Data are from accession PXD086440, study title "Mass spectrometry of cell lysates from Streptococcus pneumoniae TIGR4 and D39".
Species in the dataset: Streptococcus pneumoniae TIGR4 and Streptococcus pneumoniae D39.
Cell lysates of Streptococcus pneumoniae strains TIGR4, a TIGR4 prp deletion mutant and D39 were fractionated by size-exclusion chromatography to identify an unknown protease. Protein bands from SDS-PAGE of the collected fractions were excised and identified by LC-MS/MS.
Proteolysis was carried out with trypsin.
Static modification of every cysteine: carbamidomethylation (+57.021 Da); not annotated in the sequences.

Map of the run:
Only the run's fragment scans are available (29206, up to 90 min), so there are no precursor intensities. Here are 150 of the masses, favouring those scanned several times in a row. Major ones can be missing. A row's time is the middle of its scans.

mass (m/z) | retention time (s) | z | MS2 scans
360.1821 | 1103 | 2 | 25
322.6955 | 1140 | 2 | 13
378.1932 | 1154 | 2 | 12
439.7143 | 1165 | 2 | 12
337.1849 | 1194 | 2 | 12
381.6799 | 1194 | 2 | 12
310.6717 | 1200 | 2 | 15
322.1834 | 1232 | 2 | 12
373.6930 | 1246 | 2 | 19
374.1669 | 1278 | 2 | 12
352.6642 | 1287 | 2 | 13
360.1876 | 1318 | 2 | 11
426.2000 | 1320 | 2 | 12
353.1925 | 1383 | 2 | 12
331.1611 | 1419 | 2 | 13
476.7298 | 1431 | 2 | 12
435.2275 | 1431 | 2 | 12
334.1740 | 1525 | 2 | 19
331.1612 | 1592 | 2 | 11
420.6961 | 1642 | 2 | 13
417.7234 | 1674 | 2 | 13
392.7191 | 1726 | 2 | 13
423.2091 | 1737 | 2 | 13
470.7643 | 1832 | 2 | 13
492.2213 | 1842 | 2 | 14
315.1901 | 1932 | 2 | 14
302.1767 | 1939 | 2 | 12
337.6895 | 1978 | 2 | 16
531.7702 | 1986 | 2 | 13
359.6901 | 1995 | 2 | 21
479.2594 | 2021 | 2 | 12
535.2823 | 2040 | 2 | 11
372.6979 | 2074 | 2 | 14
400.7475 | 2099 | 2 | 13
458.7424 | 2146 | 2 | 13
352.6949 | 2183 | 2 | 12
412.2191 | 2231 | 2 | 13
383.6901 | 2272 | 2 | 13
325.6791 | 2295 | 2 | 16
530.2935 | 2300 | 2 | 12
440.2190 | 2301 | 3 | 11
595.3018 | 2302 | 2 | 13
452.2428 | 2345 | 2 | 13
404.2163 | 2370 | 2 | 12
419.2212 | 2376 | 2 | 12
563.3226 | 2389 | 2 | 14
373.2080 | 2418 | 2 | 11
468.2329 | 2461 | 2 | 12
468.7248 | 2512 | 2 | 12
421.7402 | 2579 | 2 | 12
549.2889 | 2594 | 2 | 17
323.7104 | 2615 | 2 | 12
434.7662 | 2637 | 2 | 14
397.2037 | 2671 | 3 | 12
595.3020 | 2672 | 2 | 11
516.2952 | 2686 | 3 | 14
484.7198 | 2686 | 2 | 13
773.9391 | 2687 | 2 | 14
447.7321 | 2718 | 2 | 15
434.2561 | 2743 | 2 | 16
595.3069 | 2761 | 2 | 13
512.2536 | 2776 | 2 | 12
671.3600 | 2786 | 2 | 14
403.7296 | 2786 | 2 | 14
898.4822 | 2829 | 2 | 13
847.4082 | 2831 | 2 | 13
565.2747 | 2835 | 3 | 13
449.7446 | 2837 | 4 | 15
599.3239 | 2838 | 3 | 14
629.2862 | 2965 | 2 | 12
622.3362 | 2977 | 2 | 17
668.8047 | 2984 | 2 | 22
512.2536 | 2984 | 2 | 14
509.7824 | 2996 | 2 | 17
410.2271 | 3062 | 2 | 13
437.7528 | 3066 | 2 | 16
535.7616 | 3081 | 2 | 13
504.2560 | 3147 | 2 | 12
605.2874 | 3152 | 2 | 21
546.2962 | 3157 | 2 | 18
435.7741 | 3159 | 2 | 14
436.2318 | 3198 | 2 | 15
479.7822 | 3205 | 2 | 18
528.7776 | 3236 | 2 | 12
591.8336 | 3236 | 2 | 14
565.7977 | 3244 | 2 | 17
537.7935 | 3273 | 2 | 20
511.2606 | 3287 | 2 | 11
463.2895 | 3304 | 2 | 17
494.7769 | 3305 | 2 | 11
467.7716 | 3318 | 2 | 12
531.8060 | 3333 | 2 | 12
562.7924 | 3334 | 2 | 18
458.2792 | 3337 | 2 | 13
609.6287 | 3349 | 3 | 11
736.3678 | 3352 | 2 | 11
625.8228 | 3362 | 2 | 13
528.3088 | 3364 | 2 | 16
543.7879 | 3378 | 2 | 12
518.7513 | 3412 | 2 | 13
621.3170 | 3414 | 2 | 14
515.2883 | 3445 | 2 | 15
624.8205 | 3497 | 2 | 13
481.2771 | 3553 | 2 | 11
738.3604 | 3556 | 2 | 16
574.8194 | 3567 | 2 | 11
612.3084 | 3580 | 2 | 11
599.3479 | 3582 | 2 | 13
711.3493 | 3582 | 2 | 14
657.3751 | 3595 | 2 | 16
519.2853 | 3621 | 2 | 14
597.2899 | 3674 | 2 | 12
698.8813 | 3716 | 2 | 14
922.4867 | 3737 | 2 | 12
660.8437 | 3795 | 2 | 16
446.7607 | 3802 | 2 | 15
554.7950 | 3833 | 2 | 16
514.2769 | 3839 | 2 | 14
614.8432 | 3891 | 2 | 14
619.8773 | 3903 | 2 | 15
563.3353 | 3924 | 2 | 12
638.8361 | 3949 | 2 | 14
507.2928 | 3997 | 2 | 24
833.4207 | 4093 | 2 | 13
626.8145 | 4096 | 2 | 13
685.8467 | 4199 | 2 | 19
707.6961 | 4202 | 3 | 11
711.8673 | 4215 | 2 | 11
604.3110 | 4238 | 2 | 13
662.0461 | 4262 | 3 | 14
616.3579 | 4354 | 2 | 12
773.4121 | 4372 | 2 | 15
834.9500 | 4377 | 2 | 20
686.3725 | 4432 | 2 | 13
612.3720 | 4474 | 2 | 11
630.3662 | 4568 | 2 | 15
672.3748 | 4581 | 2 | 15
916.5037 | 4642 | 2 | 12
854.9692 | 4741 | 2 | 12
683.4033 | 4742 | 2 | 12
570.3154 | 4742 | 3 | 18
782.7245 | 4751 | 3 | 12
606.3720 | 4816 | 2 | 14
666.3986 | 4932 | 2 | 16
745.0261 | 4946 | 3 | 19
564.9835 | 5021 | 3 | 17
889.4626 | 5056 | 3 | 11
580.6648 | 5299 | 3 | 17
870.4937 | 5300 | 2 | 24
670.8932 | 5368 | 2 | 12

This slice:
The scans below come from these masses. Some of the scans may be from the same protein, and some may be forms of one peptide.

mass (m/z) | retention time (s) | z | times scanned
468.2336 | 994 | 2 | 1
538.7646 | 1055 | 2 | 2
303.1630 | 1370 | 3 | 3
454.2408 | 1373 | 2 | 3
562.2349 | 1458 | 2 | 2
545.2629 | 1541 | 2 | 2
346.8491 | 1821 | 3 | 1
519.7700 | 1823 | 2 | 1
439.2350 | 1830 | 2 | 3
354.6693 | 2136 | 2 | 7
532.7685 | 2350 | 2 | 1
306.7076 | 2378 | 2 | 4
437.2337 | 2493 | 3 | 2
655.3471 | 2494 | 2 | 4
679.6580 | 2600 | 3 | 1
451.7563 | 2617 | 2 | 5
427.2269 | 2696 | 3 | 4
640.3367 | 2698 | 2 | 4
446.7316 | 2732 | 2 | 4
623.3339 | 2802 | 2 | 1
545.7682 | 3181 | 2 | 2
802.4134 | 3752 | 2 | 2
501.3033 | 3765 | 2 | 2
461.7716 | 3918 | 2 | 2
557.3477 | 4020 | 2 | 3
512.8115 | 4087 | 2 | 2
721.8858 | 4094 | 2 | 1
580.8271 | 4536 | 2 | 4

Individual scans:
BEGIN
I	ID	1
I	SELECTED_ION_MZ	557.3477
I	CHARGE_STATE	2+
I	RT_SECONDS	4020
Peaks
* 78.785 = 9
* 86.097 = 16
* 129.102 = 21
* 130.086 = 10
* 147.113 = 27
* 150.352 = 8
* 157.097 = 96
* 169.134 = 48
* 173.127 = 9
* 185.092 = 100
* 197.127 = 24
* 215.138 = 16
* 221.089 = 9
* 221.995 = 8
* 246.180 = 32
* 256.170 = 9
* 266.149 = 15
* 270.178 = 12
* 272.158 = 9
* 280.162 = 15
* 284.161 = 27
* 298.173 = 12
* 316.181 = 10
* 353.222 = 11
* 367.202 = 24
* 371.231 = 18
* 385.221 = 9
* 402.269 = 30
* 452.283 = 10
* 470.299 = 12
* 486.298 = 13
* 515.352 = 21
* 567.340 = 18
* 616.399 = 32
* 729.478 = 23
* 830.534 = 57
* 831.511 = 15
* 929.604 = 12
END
Ion assignments: 147.113 -> y1, 246.180 -> y2, 402.269 -> y4, 515.352 -> y5, 616.399 -> y6, 729.478 -> y7, 830.534 -> y8, 929.604 -> y9, 185.092 -> b2, 284.161 -> b3, 129.102 -> y1-18, 130.086 -> y1-17, 266.149 -> b3-18, 367.202 -> b4-18, 157.097 -> a2, 256.170 -> a3, 169.134 -> internal PV-28, 197.127 -> internal PV, 215.138 -> internal TI, 272.158 -> internal TLG, 298.173 -> internal PVT, 86.097 -> L/I immonium
Rank 1: SPVTITLGVVK
ID confidence: very strong
From: Cytoskeleton protein RodZ (rodZ, Q8DMX7)

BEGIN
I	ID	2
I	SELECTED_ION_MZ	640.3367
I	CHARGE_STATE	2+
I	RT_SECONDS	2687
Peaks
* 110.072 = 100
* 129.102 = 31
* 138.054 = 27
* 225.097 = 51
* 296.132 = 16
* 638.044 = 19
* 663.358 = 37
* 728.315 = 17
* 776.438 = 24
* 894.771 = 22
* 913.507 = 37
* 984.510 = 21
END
Ion assignments: 663.358 -> y6, 776.438 -> y7, 913.507 -> y8, 225.097 -> b2, 296.132 -> b3, 110.072 -> H immonium
Rank 1: HSAAHLFAQAAR
ID confidence: strong
From: a variant or close relative of Threonine--tRNA ligase (thrS, Q04JD7)

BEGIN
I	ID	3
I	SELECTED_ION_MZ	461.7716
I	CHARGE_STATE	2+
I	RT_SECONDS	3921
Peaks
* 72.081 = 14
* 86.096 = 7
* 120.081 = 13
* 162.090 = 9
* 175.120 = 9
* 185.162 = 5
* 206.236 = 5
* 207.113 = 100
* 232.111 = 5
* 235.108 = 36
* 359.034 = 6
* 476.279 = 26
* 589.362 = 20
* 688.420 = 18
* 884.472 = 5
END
Ion assignments: 175.120 -> y1, 476.279 -> y4, 589.362 -> y5, 235.108 -> b2, 207.113 -> a2, 72.081 -> V immonium, 86.096 -> L/I immonium, 120.081 -> F immonium
Rank 1: SFVLTSLR
ID confidence: very strong
From: Ribonuclease Z (rnz, Q04LL3)

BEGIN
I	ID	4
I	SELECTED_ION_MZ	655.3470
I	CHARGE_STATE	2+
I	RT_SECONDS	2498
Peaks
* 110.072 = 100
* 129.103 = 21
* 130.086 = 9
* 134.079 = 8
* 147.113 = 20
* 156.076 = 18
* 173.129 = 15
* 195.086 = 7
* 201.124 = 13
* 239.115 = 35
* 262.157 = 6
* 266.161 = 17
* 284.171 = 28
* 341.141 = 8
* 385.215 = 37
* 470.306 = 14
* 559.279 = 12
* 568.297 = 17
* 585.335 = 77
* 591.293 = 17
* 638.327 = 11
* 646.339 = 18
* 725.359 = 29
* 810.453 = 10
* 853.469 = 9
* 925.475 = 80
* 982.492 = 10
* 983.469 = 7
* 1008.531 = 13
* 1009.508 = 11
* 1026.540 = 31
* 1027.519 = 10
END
Ion assignments: 147.113 -> y1, 284.171 -> y2, 385.215 -> y3, 725.359 -> y6, 201.124 -> b2, 470.306 -> b4, 585.335 -> b5, 810.453 -> b7, 925.475 -> b8, 129.103 -> y1-18, 130.086 -> y1-17, 266.161 -> y2-18, 1009.508 -> b9-17, 173.129 -> a2, 646.339 -> p-18^2, 239.115 -> internal TH, 110.072 -> H immonium
Rank 1: LSLRDPQDTHK
ID confidence: very strong
From: Threonine--tRNA ligase (thrS, Q04JD7)

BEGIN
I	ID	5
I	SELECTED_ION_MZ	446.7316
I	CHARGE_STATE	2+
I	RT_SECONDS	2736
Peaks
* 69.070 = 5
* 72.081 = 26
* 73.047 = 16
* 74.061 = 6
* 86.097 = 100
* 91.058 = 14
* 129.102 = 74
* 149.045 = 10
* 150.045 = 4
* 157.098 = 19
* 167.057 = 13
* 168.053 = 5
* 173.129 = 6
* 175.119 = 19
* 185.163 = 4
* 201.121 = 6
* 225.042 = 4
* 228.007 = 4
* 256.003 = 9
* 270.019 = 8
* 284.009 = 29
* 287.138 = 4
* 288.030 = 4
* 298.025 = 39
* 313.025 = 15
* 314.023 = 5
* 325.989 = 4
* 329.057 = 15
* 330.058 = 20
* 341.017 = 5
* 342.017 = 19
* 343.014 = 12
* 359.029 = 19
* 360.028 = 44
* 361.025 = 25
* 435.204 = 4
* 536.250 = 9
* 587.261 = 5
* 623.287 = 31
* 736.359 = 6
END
Ion assignments: 175.119 -> y1, 435.204 -> y3, 536.250 -> y4, 623.287 -> y5, 736.359 -> y6, 157.098 -> b2, 287.138 -> y2-17, 129.102 -> a2, 72.081 -> V immonium, 74.061 -> T immonium, 86.097 -> L/I immonium
Rank 1: GVISTMER
ID confidence: very strong
From: Threonine--tRNA ligase (thrS, Q04JD7)

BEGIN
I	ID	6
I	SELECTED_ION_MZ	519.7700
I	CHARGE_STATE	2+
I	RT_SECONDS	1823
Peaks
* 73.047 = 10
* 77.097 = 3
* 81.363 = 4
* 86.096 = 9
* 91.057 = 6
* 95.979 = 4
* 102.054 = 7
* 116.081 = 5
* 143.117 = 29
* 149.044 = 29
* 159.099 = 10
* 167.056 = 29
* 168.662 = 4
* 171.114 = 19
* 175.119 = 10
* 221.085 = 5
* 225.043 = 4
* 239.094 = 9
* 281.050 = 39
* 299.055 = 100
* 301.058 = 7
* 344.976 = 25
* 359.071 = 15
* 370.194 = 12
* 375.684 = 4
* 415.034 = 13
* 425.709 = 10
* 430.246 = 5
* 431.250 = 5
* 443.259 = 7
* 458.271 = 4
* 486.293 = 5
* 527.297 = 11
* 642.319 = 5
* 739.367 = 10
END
Ion assignments: 175.119 -> y1, 527.297 -> y4, 642.319 -> y5, 370.194 -> y6^2, 171.114 -> b2, 425.709 -> y7-18^2, 143.117 -> a2, 86.096 -> L/I immonium, 102.054 -> E immonium
Rank 1: GLEPDSHKR
ID confidence: very strong
From: Glycerol-3-phosphate dehydrogenase [NAD(P)+] (gpsA, Q04I82)

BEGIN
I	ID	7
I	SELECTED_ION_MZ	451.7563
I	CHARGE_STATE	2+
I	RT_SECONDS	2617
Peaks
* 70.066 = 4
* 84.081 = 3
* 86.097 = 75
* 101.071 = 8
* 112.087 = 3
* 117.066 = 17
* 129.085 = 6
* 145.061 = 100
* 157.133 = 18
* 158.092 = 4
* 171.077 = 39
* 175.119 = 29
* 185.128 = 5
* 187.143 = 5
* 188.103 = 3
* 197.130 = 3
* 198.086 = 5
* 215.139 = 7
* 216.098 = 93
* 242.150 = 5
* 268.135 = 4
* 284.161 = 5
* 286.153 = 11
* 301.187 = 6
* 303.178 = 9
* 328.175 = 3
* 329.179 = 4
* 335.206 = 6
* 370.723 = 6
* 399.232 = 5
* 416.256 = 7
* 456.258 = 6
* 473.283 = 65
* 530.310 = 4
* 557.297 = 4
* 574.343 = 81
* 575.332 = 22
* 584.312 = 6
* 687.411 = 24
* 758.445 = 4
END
Ion assignments: 175.119 -> y1, 303.178 -> y2, 473.283 -> y4, 687.411 -> y6, 758.445 -> y7, 145.061 -> b2, 216.098 -> b3, 329.179 -> b4, 158.092 -> y1-17, 286.153 -> y2-17, 399.232 -> y3-17, 456.258 -> y4-17, 335.206 -> y6-18^2, 370.723 -> y7-18^2, 198.086 -> b3-18, 117.066 -> a2, 188.103 -> a3, 301.187 -> a4, 157.133 -> internal AL-28, 185.128 -> internal AL, 187.143 -> internal LT-28, 197.130 -> internal LT-18, 215.139 -> internal LT, 242.150 -> internal LQ, 86.097 -> L/I immonium, 101.071 -> Q immonium, 112.087 -> R-17 immonium
Rank 1: SGALTGLQR
ID confidence: very strong
From: Threonine--tRNA ligase (thrS, Q04JD7)

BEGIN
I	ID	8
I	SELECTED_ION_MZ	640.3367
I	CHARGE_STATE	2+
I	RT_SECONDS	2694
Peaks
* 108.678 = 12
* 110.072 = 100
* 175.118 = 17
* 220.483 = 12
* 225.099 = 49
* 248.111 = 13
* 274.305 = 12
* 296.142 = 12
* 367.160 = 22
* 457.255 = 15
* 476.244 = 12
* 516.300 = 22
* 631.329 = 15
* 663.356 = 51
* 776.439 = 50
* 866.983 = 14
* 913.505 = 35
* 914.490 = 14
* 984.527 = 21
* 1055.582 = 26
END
The same precursor as scan 2 and at about the same time. The peaks in common include that scan's b2, y6, y7 and y8.
Ion assignments: 175.118 -> y1, 663.356 -> y6, 776.439 -> y7, 913.505 -> y8, 457.255 -> y8^2, 984.527 -> y9, 1055.582 -> y10, 225.099 -> b2, 631.329 -> p-18^2, 110.072 -> H immonium
Rank 1: HSAAHLFAQAAR
ID confidence: very strong
From: a variant or close relative of Threonine--tRNA ligase (thrS, Q04JD7)

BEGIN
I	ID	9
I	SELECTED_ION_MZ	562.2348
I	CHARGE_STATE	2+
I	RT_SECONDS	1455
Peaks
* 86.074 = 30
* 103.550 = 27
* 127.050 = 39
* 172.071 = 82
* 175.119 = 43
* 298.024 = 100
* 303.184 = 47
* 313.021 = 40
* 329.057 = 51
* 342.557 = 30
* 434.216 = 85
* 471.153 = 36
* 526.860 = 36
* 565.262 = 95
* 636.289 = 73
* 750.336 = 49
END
Ion assignments: 175.119 -> y1, 434.216 -> y3, 565.262 -> y4, 636.289 -> y5, 750.336 -> y6, 172.071 -> b2, 471.153 -> b5-17
Rank 1: GNSDNAMMQR
ID confidence: very strong
From: Threonine--tRNA ligase (thrS, Q04JD7)

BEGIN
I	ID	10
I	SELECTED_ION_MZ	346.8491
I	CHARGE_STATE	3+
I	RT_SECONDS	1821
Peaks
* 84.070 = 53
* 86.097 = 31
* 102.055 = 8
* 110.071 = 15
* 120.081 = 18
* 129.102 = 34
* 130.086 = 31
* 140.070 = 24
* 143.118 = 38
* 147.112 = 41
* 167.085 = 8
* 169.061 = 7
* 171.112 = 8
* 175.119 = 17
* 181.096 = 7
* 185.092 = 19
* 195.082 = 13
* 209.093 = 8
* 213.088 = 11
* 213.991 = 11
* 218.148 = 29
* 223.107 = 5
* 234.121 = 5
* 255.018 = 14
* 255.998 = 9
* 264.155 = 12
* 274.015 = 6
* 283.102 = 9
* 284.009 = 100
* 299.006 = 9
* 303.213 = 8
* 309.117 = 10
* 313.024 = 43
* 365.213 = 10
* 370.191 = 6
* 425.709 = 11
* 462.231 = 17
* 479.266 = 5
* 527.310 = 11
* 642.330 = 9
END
The same neutral mass as scan 6, at another charge and at about the same time. Shared peaks include scan 6's b2, y1, y5 and y6^2.
Ion assignments: 175.119 -> y1, 303.213 -> y2, 264.155 -> y4^2, 642.330 -> y5, 370.191 -> y6^2, 171.112 -> b2, 425.709 -> y7-18^2, 143.118 -> a2, 86.097 -> L/I immonium, 102.055 -> E immonium, 110.071 -> H immonium
Rank 1: GLEPDSHKR
ID confidence: very strong
From: Glycerol-3-phosphate dehydrogenase [NAD(P)+] (gpsA, Q04I82)

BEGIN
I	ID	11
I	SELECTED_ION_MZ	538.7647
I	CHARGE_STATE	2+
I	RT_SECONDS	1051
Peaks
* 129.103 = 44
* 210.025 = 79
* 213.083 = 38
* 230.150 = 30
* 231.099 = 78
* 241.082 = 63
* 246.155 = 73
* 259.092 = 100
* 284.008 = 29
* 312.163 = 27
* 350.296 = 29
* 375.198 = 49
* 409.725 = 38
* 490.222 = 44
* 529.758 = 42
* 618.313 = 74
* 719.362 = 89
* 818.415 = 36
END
Ion assignments: 246.155 -> y2, 375.198 -> y3, 490.222 -> y4, 618.313 -> y5, 719.362 -> y6, 409.725 -> y7^2, 259.092 -> b2, 241.082 -> b2-18, 231.099 -> a2, 529.758 -> p-18^2, 230.150 -> internal TK
Rank 1: EEVTKDEAR
ID confidence: very strong
From: Threonine--tRNA ligase (thrS, Q04JD7)

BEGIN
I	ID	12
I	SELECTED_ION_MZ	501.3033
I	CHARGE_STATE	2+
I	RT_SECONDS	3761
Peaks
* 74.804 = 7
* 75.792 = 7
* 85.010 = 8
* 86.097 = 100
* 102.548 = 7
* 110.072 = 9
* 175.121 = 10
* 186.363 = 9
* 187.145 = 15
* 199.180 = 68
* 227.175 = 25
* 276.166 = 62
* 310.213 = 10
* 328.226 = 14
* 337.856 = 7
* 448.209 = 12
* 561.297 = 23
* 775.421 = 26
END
Ion assignments: 175.121 -> y1, 276.166 -> y2, 448.209 -> y4, 561.297 -> y5, 775.421 -> y7, 227.175 -> b2, 328.226 -> b3, 310.213 -> b3-18, 199.180 -> a2, 86.097 -> L/I immonium
Rank 1: IITILGDTR
ID confidence: very strong
From: Ribonuclease Z (rnz, Q04LL3)

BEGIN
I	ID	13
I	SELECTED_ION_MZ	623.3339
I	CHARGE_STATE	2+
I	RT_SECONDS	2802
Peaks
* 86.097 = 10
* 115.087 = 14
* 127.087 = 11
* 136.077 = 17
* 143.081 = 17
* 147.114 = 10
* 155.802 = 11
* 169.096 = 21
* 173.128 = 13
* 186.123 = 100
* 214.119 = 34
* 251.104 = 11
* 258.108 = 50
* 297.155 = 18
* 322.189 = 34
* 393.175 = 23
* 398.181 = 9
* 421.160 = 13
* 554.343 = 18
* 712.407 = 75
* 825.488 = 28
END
Ion assignments: 147.114 -> y1, 554.343 -> y5, 712.407 -> y7, 825.488 -> y8, 143.081 -> b2, 258.108 -> b3, 186.123 -> y2-18, 115.087 -> a2, 169.096 -> internal AP, 86.097 -> L/I immonium, 136.077 -> Y immonium
Rank 1: AADYISAPRPGK
ID confidence: very strong
From: Ribonuclease Z (rnz, Q04LL3)

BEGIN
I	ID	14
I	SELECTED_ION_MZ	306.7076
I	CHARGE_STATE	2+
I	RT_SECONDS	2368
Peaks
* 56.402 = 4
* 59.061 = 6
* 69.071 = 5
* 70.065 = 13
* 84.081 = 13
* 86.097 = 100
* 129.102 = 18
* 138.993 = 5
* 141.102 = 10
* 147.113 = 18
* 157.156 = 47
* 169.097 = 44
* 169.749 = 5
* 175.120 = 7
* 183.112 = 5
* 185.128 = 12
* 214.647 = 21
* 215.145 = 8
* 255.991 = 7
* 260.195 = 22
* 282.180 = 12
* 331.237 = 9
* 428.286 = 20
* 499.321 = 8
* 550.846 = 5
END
Ion assignments: no assignments
Rank 1: unassigned

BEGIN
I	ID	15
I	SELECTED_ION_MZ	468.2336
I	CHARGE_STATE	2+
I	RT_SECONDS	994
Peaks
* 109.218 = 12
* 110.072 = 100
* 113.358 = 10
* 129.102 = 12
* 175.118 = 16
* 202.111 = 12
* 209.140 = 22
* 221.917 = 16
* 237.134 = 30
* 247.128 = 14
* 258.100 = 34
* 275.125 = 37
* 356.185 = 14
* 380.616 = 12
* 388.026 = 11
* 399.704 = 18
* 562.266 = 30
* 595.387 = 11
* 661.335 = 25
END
Ion assignments: 175.118 -> y1, 562.266 -> y4, 661.335 -> y5, 399.704 -> y6^2, 275.125 -> b2, 356.185 -> b3-18, 247.128 -> a2, 209.140 -> internal HV-28, 237.134 -> internal HV, 110.072 -> H immonium
Rank 1: HHVHSYR
ID confidence: very strong
From: Threonine--tRNA ligase (thrS, Q04JD7)

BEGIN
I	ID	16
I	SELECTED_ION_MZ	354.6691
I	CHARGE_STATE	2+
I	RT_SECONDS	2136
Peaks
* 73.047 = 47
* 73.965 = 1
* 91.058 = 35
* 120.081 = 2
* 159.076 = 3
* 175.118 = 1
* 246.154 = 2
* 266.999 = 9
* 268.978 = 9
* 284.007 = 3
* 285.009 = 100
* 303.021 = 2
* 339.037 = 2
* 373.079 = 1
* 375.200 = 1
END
Ion assignments: no assignments
Rank 1: unidentified

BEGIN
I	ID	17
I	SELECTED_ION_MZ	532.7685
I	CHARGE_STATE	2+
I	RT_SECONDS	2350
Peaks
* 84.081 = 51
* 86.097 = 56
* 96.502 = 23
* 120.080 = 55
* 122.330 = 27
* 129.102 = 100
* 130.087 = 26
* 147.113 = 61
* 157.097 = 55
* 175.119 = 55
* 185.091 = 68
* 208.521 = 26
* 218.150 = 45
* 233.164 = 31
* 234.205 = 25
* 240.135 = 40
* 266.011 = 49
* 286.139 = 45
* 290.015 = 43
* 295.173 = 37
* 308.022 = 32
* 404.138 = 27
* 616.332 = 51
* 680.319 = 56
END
Ion assignments: no assignments
Rank 1: no reliable match

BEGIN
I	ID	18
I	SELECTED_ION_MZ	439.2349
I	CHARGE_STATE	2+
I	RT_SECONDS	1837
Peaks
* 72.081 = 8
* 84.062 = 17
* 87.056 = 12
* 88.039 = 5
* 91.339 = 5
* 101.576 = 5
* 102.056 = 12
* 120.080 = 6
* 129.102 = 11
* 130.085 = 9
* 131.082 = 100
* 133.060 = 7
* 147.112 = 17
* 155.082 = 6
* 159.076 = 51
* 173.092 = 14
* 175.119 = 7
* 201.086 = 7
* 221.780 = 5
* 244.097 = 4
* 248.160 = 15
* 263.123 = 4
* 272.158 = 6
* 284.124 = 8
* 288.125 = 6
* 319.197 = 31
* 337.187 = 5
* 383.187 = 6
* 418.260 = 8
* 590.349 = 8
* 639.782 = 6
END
Ion assignments: 147.112 -> y1, 248.160 -> y2, 319.197 -> y3, 418.260 -> y4, 590.349 -> y6, 159.076 -> b2, 129.102 -> y1-18, 130.085 -> y1-17, 131.082 -> a2, 155.082 -> internal AT-18, 173.092 -> internal AT, 201.086 -> internal AE, 272.158 -> internal ATV, 72.081 -> V immonium, 102.056 -> E immonium
Rank 1: SAEATVATK
ID confidence: very strong
From: Cytoskeleton protein RodZ (rodZ, Q8DMX7)

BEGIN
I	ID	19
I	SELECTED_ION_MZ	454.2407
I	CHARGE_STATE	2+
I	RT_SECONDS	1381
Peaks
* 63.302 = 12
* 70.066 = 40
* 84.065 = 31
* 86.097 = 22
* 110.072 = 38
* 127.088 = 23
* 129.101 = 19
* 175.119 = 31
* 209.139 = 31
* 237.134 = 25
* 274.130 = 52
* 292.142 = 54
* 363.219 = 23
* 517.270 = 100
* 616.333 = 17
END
Ion assignments: 175.119 -> y1, 517.270 -> y5, 616.333 -> y6, 292.142 -> b3, 274.130 -> b3-18, 127.088 -> a2, 209.139 -> internal HV-28, 237.134 -> internal HV, 70.066 -> P immonium, 110.072 -> H immonium
Rank 1: GPHVPSTGR
ID confidence: strong
From: Threonine--tRNA ligase (thrS, Q04JD7)

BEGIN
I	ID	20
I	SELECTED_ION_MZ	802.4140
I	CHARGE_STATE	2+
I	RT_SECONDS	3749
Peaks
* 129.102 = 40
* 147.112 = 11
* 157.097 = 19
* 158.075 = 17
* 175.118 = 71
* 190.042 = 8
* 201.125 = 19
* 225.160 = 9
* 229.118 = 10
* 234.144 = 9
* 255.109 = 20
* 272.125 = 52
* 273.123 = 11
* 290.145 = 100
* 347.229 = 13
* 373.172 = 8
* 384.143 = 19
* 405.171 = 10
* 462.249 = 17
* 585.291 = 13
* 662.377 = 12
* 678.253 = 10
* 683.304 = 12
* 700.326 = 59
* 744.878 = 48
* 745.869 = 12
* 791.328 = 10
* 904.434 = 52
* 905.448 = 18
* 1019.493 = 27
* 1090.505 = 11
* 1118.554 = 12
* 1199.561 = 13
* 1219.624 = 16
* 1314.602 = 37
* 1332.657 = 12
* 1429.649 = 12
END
Ion assignments: 147.112 -> y1, 234.144 -> y2, 347.229 -> y3, 462.249 -> y4, 662.377 -> y6, 1019.493 -> y9, 1118.554 -> y10, 1219.624 -> y11, 157.097 -> b2, 272.125 -> b3, 129.102 -> a2
Rank 1: GVDLTVDNQTVDLSK
ID confidence: very strong
From: Cytoskeleton protein RodZ (rodZ, Q8DMX7)
Probable second peptide in the scan: DRELADIISGEDDR/2 at m/z 802.38, with 175.118 -> y1, 290.145 -> y2, 405.171 -> y3, 700.326 -> b6, 904.434 -> y8, 1090.505 -> y10, 1429.649 -> b13

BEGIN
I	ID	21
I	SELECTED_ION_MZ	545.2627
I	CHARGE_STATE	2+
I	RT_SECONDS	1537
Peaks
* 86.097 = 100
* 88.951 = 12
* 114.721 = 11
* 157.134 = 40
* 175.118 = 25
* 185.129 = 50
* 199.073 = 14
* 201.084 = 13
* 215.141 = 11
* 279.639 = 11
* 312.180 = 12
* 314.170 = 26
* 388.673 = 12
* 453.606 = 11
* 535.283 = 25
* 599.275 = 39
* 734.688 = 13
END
Ion assignments: 175.118 -> y1, 312.180 -> y2, 185.129 -> b2, 314.170 -> b3, 599.275 -> y5-64, 157.134 -> a2, 86.097 -> L/I immonium
Rank 1: IAEIGM(ox)M(ox)HR
ID confidence: very strong
From: Threonine--tRNA ligase (thrS, Q04JD7)

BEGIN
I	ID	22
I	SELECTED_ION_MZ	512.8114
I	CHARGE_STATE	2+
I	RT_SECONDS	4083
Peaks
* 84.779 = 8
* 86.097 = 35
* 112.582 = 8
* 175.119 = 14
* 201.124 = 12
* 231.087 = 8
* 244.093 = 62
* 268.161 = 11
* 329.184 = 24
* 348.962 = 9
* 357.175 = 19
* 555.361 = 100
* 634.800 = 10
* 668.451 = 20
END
Ion assignments: 175.119 -> y1, 555.361 -> y5, 668.451 -> y6, 244.093 -> b3, 357.175 -> b4, 329.184 -> a4, 86.097 -> L/I immonium
Rank 1: AGDIIPAVLR
ID confidence: strong
From: DNA ligase (ligA, Q97QT2)

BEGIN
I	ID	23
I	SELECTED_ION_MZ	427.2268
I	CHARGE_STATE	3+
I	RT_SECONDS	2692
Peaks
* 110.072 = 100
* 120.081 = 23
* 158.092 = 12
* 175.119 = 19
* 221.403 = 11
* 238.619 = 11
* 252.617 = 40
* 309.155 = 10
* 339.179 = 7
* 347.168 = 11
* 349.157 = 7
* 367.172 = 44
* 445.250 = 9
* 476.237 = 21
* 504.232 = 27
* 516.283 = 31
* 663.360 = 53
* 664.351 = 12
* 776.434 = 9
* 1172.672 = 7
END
Same neutral mass as scan 8, at another charge and at about the same time. Shared peaks include that scan's y1, y6 and y7.
Ion assignments: 175.119 -> y1, 445.250 -> y4, 516.283 -> y5, 663.360 -> y6, 776.434 -> y7, 367.172 -> b4, 504.232 -> b5, 252.617 -> b5^2, 158.092 -> y1-17, 349.157 -> b4-18, 339.179 -> a4, 476.237 -> a5, 110.072 -> H immonium, 120.081 -> F immonium
Rank 1: HSAAHLFAQAAR
ID confidence: very strong
From: a variant or close relative of Threonine--tRNA ligase (thrS, Q04JD7)

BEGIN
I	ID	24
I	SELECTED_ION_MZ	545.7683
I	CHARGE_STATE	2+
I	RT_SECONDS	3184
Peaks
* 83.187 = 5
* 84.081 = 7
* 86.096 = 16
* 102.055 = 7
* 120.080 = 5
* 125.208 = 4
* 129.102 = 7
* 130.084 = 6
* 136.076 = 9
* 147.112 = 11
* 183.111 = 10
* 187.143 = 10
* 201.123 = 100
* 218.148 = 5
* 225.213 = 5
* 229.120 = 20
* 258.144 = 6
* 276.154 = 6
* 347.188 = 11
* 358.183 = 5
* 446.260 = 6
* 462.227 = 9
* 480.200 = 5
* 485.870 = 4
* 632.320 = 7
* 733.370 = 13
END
Ion assignments: 147.112 -> y1, 276.154 -> y2, 347.188 -> y3, 462.227 -> y4, 733.370 -> y7, 229.120 -> b2, 129.102 -> y1-18, 130.084 -> y1-17, 258.144 -> y2-18, 358.183 -> y7-18^2, 201.123 -> a2, 84.081 -> K-17 immonium, 86.096 -> L/I immonium, 102.055 -> E immonium
Rank 1: DLEGTLDAEK
ID confidence: very strong
From: Ribonuclease Z (rnz, Q04LL3)

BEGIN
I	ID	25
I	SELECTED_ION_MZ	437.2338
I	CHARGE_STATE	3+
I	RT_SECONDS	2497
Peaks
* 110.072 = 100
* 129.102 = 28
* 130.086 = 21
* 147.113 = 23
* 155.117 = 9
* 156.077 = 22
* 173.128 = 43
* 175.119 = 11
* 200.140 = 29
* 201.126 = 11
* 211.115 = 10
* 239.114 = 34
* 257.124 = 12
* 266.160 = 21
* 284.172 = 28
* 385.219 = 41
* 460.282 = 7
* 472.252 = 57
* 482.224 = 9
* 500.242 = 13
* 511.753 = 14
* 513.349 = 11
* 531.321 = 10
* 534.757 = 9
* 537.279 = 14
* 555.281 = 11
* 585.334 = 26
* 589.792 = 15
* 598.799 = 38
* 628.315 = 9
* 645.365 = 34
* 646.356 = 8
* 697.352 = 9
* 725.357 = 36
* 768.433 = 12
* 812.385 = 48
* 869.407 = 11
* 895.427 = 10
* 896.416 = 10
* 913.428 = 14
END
Same neutral mass as scan 4, in a different charge state and at about the same time. Shared peaks include that scan's b2, b5, y1, y2, y3 and y6.
Ion assignments: 147.113 -> y1, 284.172 -> y2, 385.219 -> y3, 500.242 -> y4, 628.315 -> y5, 725.357 -> y6, 555.281 -> y9^2, 598.799 -> y10^2, 201.126 -> b2, 585.334 -> b5, 129.102 -> y1-18, 130.086 -> y1-17, 266.160 -> y2-18, 589.792 -> y10-18^2, 173.128 -> a2, 239.114 -> internal TH, 472.252 -> internal SLRD, 110.072 -> H immonium
Rank 1: LSLRDPQDTHK
ID confidence: very strong
From: Threonine--tRNA ligase (thrS, Q04JD7)

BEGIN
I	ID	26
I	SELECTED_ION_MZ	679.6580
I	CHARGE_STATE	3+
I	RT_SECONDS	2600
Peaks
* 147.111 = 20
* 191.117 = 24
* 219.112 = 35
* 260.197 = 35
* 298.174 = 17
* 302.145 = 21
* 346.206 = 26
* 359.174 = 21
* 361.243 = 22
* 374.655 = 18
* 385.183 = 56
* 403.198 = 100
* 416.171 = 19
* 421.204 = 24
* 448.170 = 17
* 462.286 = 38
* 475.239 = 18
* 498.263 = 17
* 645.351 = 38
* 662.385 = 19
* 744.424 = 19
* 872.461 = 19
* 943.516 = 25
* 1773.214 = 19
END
Ion assignments: 147.111 -> y1, 346.206 -> y4, 475.239 -> y5, 645.351 -> y7, 744.424 -> y8, 872.461 -> y9, 943.516 -> y10, 374.655 -> b7^2, 448.170 -> b8^2
Rank 1: NHGHSTNM(ox)QAAQVAVEAGAK
ID confidence: strong
From: Ribonuclease Z (rnz, Q04LL3)

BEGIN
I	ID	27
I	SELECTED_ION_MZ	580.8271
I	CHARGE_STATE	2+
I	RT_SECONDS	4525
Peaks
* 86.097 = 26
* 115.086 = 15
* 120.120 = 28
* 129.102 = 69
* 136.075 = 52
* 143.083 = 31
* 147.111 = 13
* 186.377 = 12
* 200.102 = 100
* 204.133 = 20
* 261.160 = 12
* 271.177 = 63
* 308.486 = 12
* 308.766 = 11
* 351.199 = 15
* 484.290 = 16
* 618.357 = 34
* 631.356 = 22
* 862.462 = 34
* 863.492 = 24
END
Ion assignments: 147.111 -> y1, 204.133 -> y2, 351.199 -> y3, 618.357 -> y6, 862.462 -> y8, 143.083 -> b2, 200.102 -> b3, 129.102 -> y1-18, 115.086 -> a2, 261.160 -> internal LF, 86.097 -> L/I immonium
Rank 1: AAGVPFGPLFGK
ID confidence: very strong
From: Ribonuclease Z (rnz, Q04LL3)

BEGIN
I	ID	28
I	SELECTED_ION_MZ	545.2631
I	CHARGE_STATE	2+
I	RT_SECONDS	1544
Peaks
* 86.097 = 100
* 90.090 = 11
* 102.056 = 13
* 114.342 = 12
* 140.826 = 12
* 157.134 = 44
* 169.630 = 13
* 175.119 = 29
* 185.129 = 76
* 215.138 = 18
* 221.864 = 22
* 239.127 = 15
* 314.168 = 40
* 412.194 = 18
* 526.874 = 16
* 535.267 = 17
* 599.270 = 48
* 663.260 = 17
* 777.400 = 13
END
Same precursor as scan 21 and at about the same time. Recurring here: scan 21's b2, b3 and y1.
Ion assignments: 175.119 -> y1, 663.260 -> y5, 185.129 -> b2, 314.168 -> b3, 599.270 -> y5-64, 157.134 -> a2, 86.097 -> L/I immonium, 102.056 -> E immonium
Rank 1: IAEIGM(ox)M(ox)HR
ID confidence: very strong
From: Threonine--tRNA ligase (thrS, Q04JD7)

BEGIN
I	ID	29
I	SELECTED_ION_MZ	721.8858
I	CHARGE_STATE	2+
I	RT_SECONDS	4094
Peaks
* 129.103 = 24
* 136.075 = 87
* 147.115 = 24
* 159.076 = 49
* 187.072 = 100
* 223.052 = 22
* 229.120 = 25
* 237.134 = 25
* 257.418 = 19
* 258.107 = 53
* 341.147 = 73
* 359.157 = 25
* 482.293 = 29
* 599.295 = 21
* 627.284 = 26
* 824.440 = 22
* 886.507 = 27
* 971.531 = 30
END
Ion assignments: 147.115 -> y1, 971.531 -> y8, 187.072 -> b2, 258.107 -> b3, 359.157 -> b4, 599.295 -> b11^2, 129.103 -> y1-18, 341.147 -> b4-18, 159.076 -> a2, 237.134 -> internal VH
Rank 1: DAATIFENVHVVK
ID confidence: very strong
From: Ribonuclease Z (rnz, Q04LL3)

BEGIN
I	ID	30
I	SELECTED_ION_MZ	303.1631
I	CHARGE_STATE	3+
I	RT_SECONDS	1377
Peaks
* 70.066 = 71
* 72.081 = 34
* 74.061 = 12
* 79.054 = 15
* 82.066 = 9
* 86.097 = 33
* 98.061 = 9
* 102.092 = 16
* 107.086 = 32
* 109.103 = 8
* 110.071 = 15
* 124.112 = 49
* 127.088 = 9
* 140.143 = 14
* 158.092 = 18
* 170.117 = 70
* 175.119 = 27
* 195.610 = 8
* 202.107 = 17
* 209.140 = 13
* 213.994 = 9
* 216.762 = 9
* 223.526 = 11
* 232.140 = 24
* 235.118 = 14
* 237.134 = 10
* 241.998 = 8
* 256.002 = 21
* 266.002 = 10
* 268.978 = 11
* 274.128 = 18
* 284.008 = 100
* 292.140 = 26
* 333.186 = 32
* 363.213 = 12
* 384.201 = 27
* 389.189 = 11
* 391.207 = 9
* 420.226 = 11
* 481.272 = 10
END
Ion assignments: 175.119 -> y1, 232.140 -> y2, 333.186 -> y3, 292.140 -> b3, 391.207 -> b4, 158.092 -> y1-17, 274.128 -> b3-18, 127.088 -> a2, 363.213 -> a4, 70.066 -> P immonium, 72.081 -> V immonium, 74.061 -> T immonium, 110.071 -> H immonium
Rank 1: GPHVPSTGR
ID confidence: very strong
From: Threonine--tRNA ligase (thrS, Q04JD7)

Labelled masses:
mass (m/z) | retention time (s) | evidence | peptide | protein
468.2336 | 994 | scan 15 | HHVHSYR | thrS
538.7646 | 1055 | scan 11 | EEVTKDEAR | thrS
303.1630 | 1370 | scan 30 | GPHVPSTGR | thrS
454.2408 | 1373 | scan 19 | GPHVPSTGR | thrS
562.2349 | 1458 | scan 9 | GNSDNAMMQR | thrS
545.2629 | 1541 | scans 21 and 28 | IAEIGM(ox)M(ox)HR | thrS
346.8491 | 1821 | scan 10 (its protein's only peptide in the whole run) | GLEPDSHKR | gpsA (rests on one peptide)
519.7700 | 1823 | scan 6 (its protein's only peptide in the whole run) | GLEPDSHKR | gpsA (rests on one peptide)
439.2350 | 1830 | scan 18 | SAEATVATK | rodZ
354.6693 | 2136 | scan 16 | unknown | -
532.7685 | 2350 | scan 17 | unknown | -
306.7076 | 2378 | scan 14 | unknown | -
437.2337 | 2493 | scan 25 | LSLRDPQDTHK | thrS
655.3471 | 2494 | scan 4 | LSLRDPQDTHK | thrS
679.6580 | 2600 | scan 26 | NHGHSTNM(ox)QAAQVAVEAGAK | rnz
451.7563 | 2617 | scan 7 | SGALTGLQR | thrS
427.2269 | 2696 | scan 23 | HSAAHLFAQAAR | a variant or close relative of thrS
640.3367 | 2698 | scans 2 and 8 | HSAAHLFAQAAR | a variant or close relative of thrS
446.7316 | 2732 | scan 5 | GVISTMER | thrS
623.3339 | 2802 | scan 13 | AADYISAPRPGK | rnz
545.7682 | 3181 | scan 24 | DLEGTLDAEK | rnz
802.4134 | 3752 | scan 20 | GVDLTVDNQTVDLSK | rodZ
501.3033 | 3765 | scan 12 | IITILGDTR | rnz
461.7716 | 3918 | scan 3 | SFVLTSLR | rnz
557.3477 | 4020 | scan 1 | SPVTITLGVVK | rodZ
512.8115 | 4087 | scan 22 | AGDIIPAVLR | ligA
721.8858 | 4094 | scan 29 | DAATIFENVHVVK | rnz
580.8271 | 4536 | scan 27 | AAGVPFGPLFGK | rnz

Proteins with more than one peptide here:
- Scans 1, 18 and 20: 3 peptides of Cytoskeleton protein RodZ (rodZ, Q8DMX7). These scans cover residues 227-261 of its 276 residues.
- Scans 2, 4, 5, 7, 8, 9, 11, 15, 19, 21, 23, 25, 28 and 30: 9 peptides of Threonine--tRNA ligase (thrS, Q04JD7) or of its close relatives.
- Scans 3, 12, 13, 24, 26, 27 and 29: 7 peptides of Ribonuclease Z (rnz, Q04LL3). These scans cover residues 100-107, 158-167, 170-181, 198-218, 249-268 and 290-302 of its 309 residues.